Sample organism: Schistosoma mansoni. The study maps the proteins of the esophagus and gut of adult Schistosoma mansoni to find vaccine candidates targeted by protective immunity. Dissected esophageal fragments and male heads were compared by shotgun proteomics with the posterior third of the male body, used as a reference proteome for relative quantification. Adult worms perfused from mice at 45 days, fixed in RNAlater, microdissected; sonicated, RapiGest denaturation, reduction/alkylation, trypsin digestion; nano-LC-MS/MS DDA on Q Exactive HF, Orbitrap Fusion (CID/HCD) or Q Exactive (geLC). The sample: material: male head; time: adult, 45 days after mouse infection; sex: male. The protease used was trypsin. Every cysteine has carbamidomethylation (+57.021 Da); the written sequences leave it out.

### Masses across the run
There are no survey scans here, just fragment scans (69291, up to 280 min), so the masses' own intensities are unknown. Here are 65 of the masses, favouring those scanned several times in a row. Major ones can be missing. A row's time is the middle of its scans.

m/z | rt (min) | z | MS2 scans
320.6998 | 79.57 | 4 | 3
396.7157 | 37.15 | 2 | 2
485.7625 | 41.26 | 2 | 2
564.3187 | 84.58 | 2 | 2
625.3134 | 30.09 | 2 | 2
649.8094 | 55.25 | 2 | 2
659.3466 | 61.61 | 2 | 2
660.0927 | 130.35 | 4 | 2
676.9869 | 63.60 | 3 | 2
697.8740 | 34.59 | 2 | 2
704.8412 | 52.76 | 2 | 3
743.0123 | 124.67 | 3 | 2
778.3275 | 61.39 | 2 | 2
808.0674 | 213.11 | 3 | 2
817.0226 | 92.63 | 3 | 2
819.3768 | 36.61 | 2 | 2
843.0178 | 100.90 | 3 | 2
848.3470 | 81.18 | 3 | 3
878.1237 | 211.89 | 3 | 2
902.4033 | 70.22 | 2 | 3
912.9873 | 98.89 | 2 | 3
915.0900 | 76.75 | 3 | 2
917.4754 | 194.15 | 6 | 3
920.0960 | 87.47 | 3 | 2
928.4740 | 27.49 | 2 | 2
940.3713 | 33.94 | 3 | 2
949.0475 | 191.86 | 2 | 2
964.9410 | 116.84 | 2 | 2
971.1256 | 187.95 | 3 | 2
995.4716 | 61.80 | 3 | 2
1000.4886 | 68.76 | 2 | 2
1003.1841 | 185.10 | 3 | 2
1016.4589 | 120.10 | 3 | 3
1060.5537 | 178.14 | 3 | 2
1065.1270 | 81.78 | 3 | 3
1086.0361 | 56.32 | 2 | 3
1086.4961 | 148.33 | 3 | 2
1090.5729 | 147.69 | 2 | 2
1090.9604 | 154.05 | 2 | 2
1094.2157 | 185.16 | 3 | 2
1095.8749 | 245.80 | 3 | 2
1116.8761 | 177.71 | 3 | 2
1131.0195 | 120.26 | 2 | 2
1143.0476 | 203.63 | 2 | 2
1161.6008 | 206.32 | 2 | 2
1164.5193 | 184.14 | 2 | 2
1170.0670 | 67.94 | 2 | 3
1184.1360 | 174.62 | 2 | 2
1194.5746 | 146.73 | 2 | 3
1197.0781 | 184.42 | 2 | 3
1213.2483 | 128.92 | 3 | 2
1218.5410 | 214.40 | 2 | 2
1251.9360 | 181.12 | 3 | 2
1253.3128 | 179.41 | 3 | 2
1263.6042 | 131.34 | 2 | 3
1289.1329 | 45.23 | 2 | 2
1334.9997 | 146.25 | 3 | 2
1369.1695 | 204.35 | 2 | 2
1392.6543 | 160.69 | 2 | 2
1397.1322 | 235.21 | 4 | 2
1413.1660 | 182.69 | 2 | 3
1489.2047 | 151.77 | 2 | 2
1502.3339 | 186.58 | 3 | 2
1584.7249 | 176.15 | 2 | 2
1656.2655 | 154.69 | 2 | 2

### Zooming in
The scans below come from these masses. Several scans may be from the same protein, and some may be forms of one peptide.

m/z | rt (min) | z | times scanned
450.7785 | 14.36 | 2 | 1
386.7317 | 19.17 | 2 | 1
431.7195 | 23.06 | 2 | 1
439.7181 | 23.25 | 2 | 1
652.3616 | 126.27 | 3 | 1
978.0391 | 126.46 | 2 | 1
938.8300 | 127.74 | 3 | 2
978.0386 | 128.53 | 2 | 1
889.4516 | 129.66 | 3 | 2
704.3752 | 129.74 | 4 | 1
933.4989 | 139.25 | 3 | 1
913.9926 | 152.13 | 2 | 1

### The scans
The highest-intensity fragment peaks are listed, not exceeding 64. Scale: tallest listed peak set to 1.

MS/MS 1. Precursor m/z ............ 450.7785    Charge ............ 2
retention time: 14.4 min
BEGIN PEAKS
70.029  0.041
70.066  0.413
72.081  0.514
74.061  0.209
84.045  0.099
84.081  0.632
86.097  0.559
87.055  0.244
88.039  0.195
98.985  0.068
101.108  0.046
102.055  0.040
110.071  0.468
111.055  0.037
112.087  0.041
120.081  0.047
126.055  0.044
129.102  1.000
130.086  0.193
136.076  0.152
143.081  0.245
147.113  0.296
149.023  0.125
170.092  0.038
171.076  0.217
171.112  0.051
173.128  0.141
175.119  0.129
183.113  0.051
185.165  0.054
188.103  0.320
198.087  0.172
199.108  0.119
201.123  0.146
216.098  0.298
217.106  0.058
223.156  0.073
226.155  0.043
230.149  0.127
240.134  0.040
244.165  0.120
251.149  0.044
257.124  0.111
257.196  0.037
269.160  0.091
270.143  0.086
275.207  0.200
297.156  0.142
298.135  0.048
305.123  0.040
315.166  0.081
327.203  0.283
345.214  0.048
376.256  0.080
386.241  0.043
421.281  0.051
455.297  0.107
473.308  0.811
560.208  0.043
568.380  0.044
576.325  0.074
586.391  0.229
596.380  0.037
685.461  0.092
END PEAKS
Peak labels:
- y1 +K, 147.11
- y2 +K, 275.21
- y3 +T, 376.26
- y4 +P, 473.31
- y5 +I, 586.39
- y6 +V, 685.46
- b2 +NT, 216.10
- b3 +V, 315.17
- y1-H2O, 129.10
- y1-NH3, 130.09
- y2-H2O, 257.20
- y4-H2O, 455.30
- y5-H2O, 568.38
- b2-H2O, 198.09
- b3-H2O, 297.16
- a1, 87.06
- a2, 188.10
- PT-CO internal, 171.11
- TV-CO internal, 173.13
- TV-H2O internal, 183.11
- PT internal, 199.11
- TV internal, 201.12
- TK internal, 230.15
- PTK internal, 327.20
- Imm-P, 70.07
- Imm-V, 72.08
- Imm-T, 74.06
- Imm-K-NH3, 84.08
- Imm-L/I, 86.10
- Imm-K, 101.11
Sequence: NTVIPTKK 0.99

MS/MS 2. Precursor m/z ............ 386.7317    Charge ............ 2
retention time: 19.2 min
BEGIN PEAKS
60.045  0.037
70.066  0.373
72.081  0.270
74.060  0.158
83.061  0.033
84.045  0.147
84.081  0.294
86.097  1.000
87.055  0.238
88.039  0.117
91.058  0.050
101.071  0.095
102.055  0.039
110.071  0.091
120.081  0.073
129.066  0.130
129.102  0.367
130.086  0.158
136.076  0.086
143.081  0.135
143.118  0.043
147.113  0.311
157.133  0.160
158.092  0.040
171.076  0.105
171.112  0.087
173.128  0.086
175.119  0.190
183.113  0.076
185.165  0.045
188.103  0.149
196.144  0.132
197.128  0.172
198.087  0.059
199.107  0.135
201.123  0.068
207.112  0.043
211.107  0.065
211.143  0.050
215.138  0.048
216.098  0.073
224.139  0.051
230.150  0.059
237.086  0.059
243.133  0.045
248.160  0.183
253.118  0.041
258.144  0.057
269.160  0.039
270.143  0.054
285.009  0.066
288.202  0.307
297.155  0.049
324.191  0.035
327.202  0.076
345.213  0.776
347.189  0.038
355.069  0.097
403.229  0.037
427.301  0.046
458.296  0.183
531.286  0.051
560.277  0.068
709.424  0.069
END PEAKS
Compared with scan 1, the neutral mass is about 128.09 Da lighter. The peaks in common include that scan's b2 and y1. Moved by the same mass: that scan's y3 to 248.16 (y2 here), y4 to 345.21 (y3 here), y5 to 458.30 (y4 here).
Peak labels:
- y1 +K, 147.11
- y2 +T, 248.16
- y3 +P, 345.21
- y4 +I, 458.30
- b2 +NT, 216.10
- y1-H2O, 129.10
- y1-NH3, 130.09
- y2-H2O, 230.15
- y3-H2O, 327.20
- b2-H2O, 198.09
- b3-H2O, 297.16
- a1, 87.06
- a2, 188.10
- PT-CO internal, 171.11
- TV-CO internal, 173.13
- TV-H2O internal, 183.11
- PT internal, 199.11
- TV internal, 201.12
- IP internal, 211.14
- Imm-P, 70.07
- Imm-V, 72.08
- Imm-T, 74.06
- Imm-K-NH3, 84.08
- Imm-L/I, 86.10
Sequence: NTVIPTK 0.99

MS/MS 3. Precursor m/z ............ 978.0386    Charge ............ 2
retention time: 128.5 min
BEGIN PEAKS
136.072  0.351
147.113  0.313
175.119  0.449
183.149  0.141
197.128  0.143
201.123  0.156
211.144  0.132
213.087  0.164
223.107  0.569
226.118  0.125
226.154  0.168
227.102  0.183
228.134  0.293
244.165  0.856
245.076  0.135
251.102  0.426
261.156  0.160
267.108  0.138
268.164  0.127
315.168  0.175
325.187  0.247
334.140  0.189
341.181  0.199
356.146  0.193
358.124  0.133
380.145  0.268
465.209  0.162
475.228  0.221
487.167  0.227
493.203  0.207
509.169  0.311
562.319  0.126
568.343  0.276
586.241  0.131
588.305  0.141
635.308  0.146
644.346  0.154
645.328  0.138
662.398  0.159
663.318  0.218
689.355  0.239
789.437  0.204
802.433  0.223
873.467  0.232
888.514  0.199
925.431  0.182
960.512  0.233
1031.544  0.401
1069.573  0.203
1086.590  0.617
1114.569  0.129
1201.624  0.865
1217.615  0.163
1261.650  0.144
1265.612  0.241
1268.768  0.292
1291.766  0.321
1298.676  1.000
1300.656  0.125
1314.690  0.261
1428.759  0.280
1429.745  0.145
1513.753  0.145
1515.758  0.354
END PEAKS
Peak labels:
- y1 +K, 147.11
- y2 +P, 244.17
- b9, 1069.57
- y2-H2O, 226.15
- y5-H2O, 568.34
- b3-NH3, 356.15
Sequence: KEDIDEIILVGGSTQIPK 0.60

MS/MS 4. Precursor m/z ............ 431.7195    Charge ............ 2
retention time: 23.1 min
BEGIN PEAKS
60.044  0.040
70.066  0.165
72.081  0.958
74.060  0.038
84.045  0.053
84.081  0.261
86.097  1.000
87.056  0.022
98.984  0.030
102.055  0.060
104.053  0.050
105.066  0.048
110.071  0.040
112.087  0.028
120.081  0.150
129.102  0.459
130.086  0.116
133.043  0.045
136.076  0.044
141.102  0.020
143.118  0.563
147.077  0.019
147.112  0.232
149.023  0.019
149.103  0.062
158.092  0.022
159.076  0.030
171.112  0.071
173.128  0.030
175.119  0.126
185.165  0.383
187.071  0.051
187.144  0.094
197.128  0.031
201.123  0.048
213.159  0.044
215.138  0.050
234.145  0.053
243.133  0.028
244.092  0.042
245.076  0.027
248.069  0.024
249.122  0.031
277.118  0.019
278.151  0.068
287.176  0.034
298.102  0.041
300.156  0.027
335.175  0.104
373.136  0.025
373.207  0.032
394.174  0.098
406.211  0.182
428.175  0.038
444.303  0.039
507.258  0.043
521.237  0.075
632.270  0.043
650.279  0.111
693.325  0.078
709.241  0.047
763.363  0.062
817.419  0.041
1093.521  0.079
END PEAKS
Peak labels:
- y1 +K, 147.11
- y2 +M, 278.15
- y3 +G, 335.18
- y4 +A, 406.21
- y5 +D, 521.24
- y6 +E, 650.28
- y7 +L, 763.36
- b2 +VL, 213.16
- y1-H2O, 129.10
- y1-NH3, 130.09
- y6-H2O, 632.27
- a2, 185.17
- DA-CO internal, 159.08
- DA internal, 187.07
- LE-CO internal, 215.14
- LE internal, 243.13
- DAG internal, 244.09
- ED internal, 245.08
- EDAG internal, 373.14
- Imm-V, 72.08
- Imm-E-H2O, 84.05
- Imm-K-NH3, 84.08
- Imm-L/I, 86.10
- Imm-E, 102.06
- Imm-M, 104.05
Sequence: VLEDAGMK 0.99

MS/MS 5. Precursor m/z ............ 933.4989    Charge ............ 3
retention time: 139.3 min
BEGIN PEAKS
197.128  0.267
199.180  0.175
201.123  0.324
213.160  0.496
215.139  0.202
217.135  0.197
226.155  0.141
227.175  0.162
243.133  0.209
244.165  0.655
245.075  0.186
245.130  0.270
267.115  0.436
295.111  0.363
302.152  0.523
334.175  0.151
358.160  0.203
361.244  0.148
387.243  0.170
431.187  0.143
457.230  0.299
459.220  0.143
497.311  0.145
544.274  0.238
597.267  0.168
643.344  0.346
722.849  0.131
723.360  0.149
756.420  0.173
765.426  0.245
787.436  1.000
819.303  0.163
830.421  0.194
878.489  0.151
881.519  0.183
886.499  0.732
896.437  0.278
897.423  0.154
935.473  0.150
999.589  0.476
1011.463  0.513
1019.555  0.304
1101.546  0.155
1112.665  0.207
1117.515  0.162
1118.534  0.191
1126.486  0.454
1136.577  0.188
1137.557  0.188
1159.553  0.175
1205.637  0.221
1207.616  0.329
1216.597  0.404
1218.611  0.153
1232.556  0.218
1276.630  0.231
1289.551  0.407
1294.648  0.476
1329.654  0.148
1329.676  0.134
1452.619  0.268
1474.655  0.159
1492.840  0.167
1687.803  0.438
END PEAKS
Peak labels:
- y2 +PK, 244.17
- y8, 787.44
- y9 +V, 886.50
- y10 +L, 999.59
- y11 +I, 1112.67
- b2 +VL, 213.16
- b4 +ED, 457.23
- b10, 1101.55
- b11 +D, 1216.60
- b12 +I, 1329.68
- b13²⁺ +D, 722.85
- y2-H2O, 226.16
- LED internal, 358.16
Sequence: VLEDAGMKKEDIDEIILVGGSTQIPK 0.90

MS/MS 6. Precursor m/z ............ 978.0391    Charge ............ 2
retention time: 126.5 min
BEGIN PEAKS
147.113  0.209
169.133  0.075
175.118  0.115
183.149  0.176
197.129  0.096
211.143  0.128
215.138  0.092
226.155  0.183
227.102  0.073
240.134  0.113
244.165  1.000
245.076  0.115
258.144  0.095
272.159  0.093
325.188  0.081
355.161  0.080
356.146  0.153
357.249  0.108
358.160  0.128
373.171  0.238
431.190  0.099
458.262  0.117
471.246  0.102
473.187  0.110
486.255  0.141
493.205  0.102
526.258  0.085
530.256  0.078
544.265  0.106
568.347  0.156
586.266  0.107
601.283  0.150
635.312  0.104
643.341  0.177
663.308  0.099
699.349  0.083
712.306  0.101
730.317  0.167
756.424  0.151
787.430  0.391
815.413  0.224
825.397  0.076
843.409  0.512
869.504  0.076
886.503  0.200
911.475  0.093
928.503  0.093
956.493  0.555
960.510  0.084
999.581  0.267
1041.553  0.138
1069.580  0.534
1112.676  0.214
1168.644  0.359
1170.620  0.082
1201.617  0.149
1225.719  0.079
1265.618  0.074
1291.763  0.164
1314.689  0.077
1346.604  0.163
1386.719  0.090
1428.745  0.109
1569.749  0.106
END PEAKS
Compared with scan 5, the neutral mass is about 843.41 Da lighter. The peaks in common include that scan's y2, y8, y9, y10 and y11. Shifted by that mass: scan 5's b12 to 486.26 (b4 here).
Peak labels:
- y1 +K, 147.11
- y2 +P, 244.17
- y3 +I, 357.25
- y8, 787.43
- y9 +V, 886.50
- y10 +L, 999.58
- y11 +I, 1112.68
- b2 +KE, 258.14
- b3 +D, 373.17
- b4 +I, 486.26
- b5 +D, 601.28
- b7 +EI, 843.41
- b8 +I, 956.49
- b9 +L, 1069.58
- b10 +V, 1168.64
- y2-H2O, 226.16
- y5-H2O, 568.35
- b2-H2O, 240.13
- b3-H2O, 355.16
- b3-NH3, 356.15
- b7-H2O, 825.40
- a4, 458.26
- a7, 815.41
- a8, 928.50
- IP-CO internal, 183.15
- IP internal, 211.14
- ED internal, 245.08
- EDI internal, 358.16
- IDEI internal, 471.25
- EDID internal, 473.19
Sequence: KEDIDEIILVGGSTQIPK 0.99

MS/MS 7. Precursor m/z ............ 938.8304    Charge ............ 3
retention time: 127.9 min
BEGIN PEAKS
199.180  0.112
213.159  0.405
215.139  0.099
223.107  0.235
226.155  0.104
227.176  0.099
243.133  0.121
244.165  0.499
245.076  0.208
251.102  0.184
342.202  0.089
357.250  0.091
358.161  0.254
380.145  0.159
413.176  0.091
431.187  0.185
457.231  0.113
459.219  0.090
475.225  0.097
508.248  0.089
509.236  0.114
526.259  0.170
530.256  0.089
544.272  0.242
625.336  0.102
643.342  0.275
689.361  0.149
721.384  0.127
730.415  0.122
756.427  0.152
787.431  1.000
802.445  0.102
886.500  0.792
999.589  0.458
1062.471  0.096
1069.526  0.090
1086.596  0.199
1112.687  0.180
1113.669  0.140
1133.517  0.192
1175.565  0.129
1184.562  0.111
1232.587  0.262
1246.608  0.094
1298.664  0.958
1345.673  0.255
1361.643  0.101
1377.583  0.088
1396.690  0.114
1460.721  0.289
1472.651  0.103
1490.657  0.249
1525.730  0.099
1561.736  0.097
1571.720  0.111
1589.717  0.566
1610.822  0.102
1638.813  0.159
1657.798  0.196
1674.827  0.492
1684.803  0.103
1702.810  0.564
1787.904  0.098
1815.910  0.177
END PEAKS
Against scan 5, this peptide measures about 15.99 Da heavier. The peaks in common include that scan's b2, b4, y2, y8, y9, y10 and y11. Moved by the same mass: that scan's b11 to 1232.59, b12 to 1345.67.
Peak labels:
- y2 +PK, 244.17
- y3 +I, 357.25
- y7, 730.42
- y8 +G, 787.43
- y9 +V, 886.50
- y10 +L, 999.59
- y11 +I, 1112.69
- b2 +VL, 213.16
- b3 +E, 342.20
- b4 +D, 457.23
- b11, 1232.59
- b12 +I, 1345.67
- b13 +D, 1460.72
- b14 +E, 1589.72
- b15 +I, 1702.81
- b16 +I, 1815.91
- y2-H2O, 226.16
- b13-CH4SO, 1396.69
- b14-H2O, 1571.72
- b15-H2O, 1684.80
- a14, 1561.74
- a15, 1674.83
- a16, 1787.90
- II-CO internal, 199.18
- LE-CO internal, 215.14
- II internal, 227.18
- LE internal, 243.13
- ED internal, 245.08
- LED internal, 358.16
Sequence: VLEDAGM(ox)KKEDIDEIILVGGSTQIPK 0.99

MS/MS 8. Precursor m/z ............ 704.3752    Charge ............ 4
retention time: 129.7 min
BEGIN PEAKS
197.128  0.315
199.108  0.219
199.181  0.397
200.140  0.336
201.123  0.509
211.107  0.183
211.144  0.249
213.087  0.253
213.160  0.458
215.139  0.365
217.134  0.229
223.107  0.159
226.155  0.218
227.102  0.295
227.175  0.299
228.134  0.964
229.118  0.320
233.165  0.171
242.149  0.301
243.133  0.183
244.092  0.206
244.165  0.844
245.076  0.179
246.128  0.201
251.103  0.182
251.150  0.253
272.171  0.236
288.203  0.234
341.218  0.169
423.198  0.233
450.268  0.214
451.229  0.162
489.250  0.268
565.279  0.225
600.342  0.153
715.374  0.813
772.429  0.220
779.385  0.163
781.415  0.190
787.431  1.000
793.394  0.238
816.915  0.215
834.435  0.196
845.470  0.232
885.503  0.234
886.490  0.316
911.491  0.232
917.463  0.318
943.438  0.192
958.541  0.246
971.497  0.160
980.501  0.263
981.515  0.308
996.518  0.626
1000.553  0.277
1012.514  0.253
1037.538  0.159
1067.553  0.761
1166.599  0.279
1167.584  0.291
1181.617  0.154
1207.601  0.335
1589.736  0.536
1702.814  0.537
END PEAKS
The same neutral mass as scan 7, at another charge, but 2 min later. The peaks in common include scan 7's b2, b14, b15, y2 and y8.
Peak labels:
- y2 +PK, 244.17
- y8, 787.43
- b2 +VL, 213.16
- b14, 1589.74
- b15 +I, 1702.81
- y2-H2O, 226.16
Sequence: VLEDAGM(ox)KKEDIDEIILVGGSTQIPK 0.60

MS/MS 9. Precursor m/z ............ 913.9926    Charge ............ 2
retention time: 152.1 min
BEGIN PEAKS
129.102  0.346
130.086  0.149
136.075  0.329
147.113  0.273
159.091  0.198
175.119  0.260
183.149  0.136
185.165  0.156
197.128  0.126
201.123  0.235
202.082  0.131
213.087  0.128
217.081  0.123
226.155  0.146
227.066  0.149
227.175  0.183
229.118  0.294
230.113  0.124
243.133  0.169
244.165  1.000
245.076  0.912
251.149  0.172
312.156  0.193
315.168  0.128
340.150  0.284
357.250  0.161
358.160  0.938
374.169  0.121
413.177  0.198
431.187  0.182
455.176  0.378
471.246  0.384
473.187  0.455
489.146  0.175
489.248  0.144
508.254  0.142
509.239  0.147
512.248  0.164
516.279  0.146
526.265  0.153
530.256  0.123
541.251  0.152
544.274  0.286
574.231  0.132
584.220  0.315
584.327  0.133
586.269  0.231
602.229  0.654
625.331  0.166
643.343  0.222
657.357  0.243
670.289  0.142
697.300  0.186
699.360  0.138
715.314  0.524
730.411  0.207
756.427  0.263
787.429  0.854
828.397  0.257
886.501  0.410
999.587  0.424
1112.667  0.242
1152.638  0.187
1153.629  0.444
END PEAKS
Compared with scan 6, the neutral mass is about 128.09 Da lighter. Recurring here: scan 6's y1, y2, y3, y8, y9, y10 and y11. Shifted by that mass: that scan's b3 to 245.08 (b2 here), b4 to 358.16 (b3 here), b5 to 473.19 (b4 here), b7 to 715.31 (b6 here), b8 to 828.40 (b7 here).
Peak labels:
- y1 +K, 147.11
- y2 +P, 244.17
- y3 +I, 357.25
- y7, 730.41
- y8 +G, 787.43
- y9 +V, 886.50
- y10 +L, 999.59
- y11 +I, 1112.67
- b2 +ED, 245.08
- b3 +I, 358.16
- b4 +D, 473.19
- b5 +E, 602.23
- b6 +I, 715.31
- b7 +I, 828.40
- y1-H2O, 129.10
- y1-NH3, 130.09
- y2-H2O, 226.16
- b2-H2O, 227.07
- b3-H2O, 340.15
- b4-H2O, 455.18
- b5-H2O, 584.22
- b6-H2O, 697.30
- a2, 217.08
- a5, 574.23
- DI-CO internal, 201.12
- GGS internal, 202.08
- II internal, 227.18
- DI internal, 229.12
- TQ internal, 230.11
- EI internal, 243.13
- GSTQ internal, 374.17
- IDEI internal, 471.25
Sequence: EDIDEIILVGGSTQIPK 0.99

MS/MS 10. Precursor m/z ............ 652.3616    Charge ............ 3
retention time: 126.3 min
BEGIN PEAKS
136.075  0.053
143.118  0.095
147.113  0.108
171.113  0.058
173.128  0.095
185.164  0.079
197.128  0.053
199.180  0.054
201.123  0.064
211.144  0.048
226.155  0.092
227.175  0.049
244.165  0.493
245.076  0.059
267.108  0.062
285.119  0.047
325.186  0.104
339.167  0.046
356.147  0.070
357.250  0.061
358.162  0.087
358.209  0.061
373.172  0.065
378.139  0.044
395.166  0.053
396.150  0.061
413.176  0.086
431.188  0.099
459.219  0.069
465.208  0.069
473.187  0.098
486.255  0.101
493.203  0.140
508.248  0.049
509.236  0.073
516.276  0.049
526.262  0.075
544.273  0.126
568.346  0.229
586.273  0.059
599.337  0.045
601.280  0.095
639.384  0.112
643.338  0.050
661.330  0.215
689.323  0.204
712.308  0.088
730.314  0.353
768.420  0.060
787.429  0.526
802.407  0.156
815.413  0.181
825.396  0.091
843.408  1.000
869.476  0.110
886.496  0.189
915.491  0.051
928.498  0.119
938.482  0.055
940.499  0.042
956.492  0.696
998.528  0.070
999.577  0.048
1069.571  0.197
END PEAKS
The same neutral mass as scan 6, in a different charge state and at about the same time. Shared peaks include that scan's b8, b9, y1, y2, y3, y8, y9 and y10.
Peak labels:
- y1 +K, 147.11
- y2 +P, 244.17
- y3 +I, 357.25
- y8, 787.43
- y9 +V, 886.50
- y10 +L, 999.58
- b3 +KED, 373.17
- b4 +I, 486.26
- b5 +D, 601.28
- b7 +EI, 843.41
- b8 +I, 956.49
- b9 +L, 1069.57
- y2-H2O, 226.16
- y5-H2O, 568.35
- y9-NH3, 869.48
- b3-NH3, 356.15
- b6-H2O, 712.31
- b7-H2O, 825.40
- b8-H2O, 938.48
- a7, 815.41
- a8, 928.50
- II-CO internal, 199.18
- IP internal, 211.14
- II internal, 227.18
- ED internal, 245.08
- EDI internal, 358.16
- EDID internal, 473.19
Sequence: KEDIDEIILVGGSTQIPK 0.99

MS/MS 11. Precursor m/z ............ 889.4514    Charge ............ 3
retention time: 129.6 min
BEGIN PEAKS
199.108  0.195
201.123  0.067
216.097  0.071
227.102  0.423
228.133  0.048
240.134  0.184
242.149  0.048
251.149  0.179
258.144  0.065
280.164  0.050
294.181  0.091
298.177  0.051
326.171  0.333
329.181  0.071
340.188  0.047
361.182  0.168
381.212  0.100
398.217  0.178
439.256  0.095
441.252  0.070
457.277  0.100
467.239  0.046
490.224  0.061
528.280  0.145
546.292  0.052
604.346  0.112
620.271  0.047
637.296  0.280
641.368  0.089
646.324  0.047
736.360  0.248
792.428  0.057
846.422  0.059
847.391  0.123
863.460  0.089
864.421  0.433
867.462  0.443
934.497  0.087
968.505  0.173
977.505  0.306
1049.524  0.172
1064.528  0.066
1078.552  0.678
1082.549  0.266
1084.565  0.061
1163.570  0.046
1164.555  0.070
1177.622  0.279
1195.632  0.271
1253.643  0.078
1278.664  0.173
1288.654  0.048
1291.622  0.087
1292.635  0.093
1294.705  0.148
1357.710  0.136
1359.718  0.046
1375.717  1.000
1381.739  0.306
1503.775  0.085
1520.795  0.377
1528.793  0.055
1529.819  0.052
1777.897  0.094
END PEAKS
Peak labels:
- y3 +GER, 361.18
- y4 +E, 490.22
- y5 +F, 637.30
- y6 +V, 736.36
- y7 +Q, 864.42
- y8 +I, 977.51
- y9 +T, 1078.55
- y10 +V, 1177.62
- y11 +T, 1278.66
- y12 +P, 1375.72
- y13 +Q, 1503.78
- b4, 457.28
- b5 +F, 604.35
- b7 +ST, 792.43
- b8 +A, 863.46
- b9 +A, 934.50
- b10 +D, 1049.52
- b11 +N, 1163.57
- b12 +Q, 1291.62
- b12²⁺, 646.32
- y5-NH3, 620.27
- y7-NH3, 847.39
- y12-H2O, 1357.71
- b2-NH3, 199.11
- TV internal, 201.12
- SQ internal, 216.10
- QV internal, 228.13
- QI internal, 242.15
- PTV-H2O internal, 280.16
- PTV internal, 298.18
- SQI internal, 329.18
- b12+i, 1292.64
Sequence: KSQIFSTAADNQPTVTIQVFEGER 0.99

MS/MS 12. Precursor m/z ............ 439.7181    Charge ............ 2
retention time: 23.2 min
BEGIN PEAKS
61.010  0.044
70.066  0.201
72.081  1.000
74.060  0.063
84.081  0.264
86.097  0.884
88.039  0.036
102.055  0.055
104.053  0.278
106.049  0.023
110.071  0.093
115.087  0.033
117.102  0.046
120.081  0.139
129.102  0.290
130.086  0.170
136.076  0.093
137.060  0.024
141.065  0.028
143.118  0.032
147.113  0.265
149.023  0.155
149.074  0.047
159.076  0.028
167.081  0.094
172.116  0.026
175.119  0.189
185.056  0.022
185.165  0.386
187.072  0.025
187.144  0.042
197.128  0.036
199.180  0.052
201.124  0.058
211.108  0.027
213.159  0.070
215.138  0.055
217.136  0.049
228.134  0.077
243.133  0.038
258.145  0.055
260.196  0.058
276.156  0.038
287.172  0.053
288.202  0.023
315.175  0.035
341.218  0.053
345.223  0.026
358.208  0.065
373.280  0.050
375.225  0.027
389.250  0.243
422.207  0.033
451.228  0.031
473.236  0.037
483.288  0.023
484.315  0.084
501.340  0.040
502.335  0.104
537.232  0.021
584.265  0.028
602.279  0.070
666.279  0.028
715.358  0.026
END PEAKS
Relative to scan 4, this peptide measures about 16.00 Da heavier. The peaks in common include scan 4's b2 and y1. Shifted by that mass: scan 4's y4 to 422.21, y5 to 537.23, y6 to 666.28.
Peak labels:
- y1 +K, 147.11
- y4 +AGM(ox), 422.21
- y5 +D, 537.23
- y6 +E, 666.28
- b2 +VL, 213.16
- y1-H2O, 129.10
- y1-NH3, 130.09
- y3-CH4SO, 287.17
- y4-CH4SO, 358.21
- y5-CH4SO, 473.24
- y6-CH4SO, 602.28
- y7-CH4SO, 715.36
- a2, 185.17
- DA-CO internal, 159.08
- DA internal, 187.07
- LE-CO internal, 215.14
- LE internal, 243.13
- Imm-V, 72.08
- Imm-K-NH3, 84.08
- Imm-L/I, 86.10
- Imm-D, 88.04
- Imm-E, 102.06
- Imm-M, 104.05
Sequence: VLEDAGM(ox)K 0.99

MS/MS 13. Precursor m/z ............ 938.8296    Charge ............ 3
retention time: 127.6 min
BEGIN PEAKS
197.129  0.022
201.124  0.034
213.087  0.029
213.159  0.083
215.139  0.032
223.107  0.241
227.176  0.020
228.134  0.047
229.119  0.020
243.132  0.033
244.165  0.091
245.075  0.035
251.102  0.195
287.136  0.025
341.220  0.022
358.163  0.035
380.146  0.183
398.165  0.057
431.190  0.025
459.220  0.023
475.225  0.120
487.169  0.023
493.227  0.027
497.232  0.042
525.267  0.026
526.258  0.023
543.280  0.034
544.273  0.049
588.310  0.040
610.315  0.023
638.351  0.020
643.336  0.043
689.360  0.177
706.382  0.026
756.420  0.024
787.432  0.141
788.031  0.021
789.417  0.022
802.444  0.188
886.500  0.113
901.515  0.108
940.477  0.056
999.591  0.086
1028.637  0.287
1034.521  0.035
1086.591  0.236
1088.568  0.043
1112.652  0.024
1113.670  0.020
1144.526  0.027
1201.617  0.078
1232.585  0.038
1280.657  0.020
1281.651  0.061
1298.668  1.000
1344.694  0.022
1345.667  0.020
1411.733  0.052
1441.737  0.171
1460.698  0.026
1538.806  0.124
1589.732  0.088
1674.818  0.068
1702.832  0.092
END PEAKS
The same precursor as scan 7 and at about the same time. Recurring here: that scan's b12, b13, b14, b15, y2, y8, y9 and y10.
Peak labels:
- y2 +PK, 244.17
- y8, 787.43
- y9 +V, 886.50
- y10 +L, 999.59
- y11 +I, 1112.65
- b2 +VL, 213.16
- b11, 1232.59
- b12 +I, 1345.67
- b13 +D, 1460.70
- b14 +E, 1589.73
- b15 +I, 1702.83
- b19-NH3²⁺, 1034.52
- a15, 1674.82
Sequence: VLEDAGM(ox)KKEDIDEIILVGGSTQIPK 0.90

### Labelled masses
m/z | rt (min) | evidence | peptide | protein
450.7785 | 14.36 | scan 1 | NTVIPTKK | Putative heat shock protein 70 (Hsp70) (G4V910)
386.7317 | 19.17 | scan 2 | NTVIPTK | Putative heat shock protein 70 (Hsp70) (G4V910)
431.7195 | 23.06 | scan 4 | VLEDAGMK | Putative heat shock protein 70 (Hsp70) (G4V910)
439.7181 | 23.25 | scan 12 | VLEDAGM(ox)K | Putative heat shock protein 70 (Hsp70) (G4V910)
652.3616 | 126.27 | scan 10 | KEDIDEIILVGGSTQIPK | Putative heat shock protein 70 (Hsp70) (G4V910)
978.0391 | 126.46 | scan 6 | KEDIDEIILVGGSTQIPK | Putative heat shock protein 70 (Hsp70) (G4V910)
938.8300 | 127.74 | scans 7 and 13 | VLEDAGM(ox)KKEDIDEIILVGGSTQIPK | Putative heat shock protein 70 (Hsp70) (G4V910)
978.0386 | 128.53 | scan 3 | KEDIDEIILVGGSTQIPK (uncertain) | Putative heat shock protein 70 (Hsp70) (G4V910), if the peptide is right
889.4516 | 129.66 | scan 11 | KSQIFSTAADNQPTVTIQVFEGER | Putative heat shock protein 70 (Hsp70) (G4V910)
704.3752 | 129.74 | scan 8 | VLEDAGM(ox)KKEDIDEIILVGGSTQIPK (uncertain) | Putative heat shock protein 70 (Hsp70) (G4V910), if the peptide is right
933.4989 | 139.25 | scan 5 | VLEDAGMKKEDIDEIILVGGSTQIPK | Putative heat shock protein 70 (Hsp70) (G4V910)
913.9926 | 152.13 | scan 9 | EDIDEIILVGGSTQIPK | Putative heat shock protein 70 (Hsp70) (G4V910)

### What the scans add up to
- Scans 1, 2, 4, 5, 6, 7, 9, 10, 11, 12 and 13: 7 peptides of Putative heat shock protein 70 (Hsp70) (G4V910). These scans cover residues 341-366 and 435-465 of its 648 residues. Scans 3 and 8 may belong here too.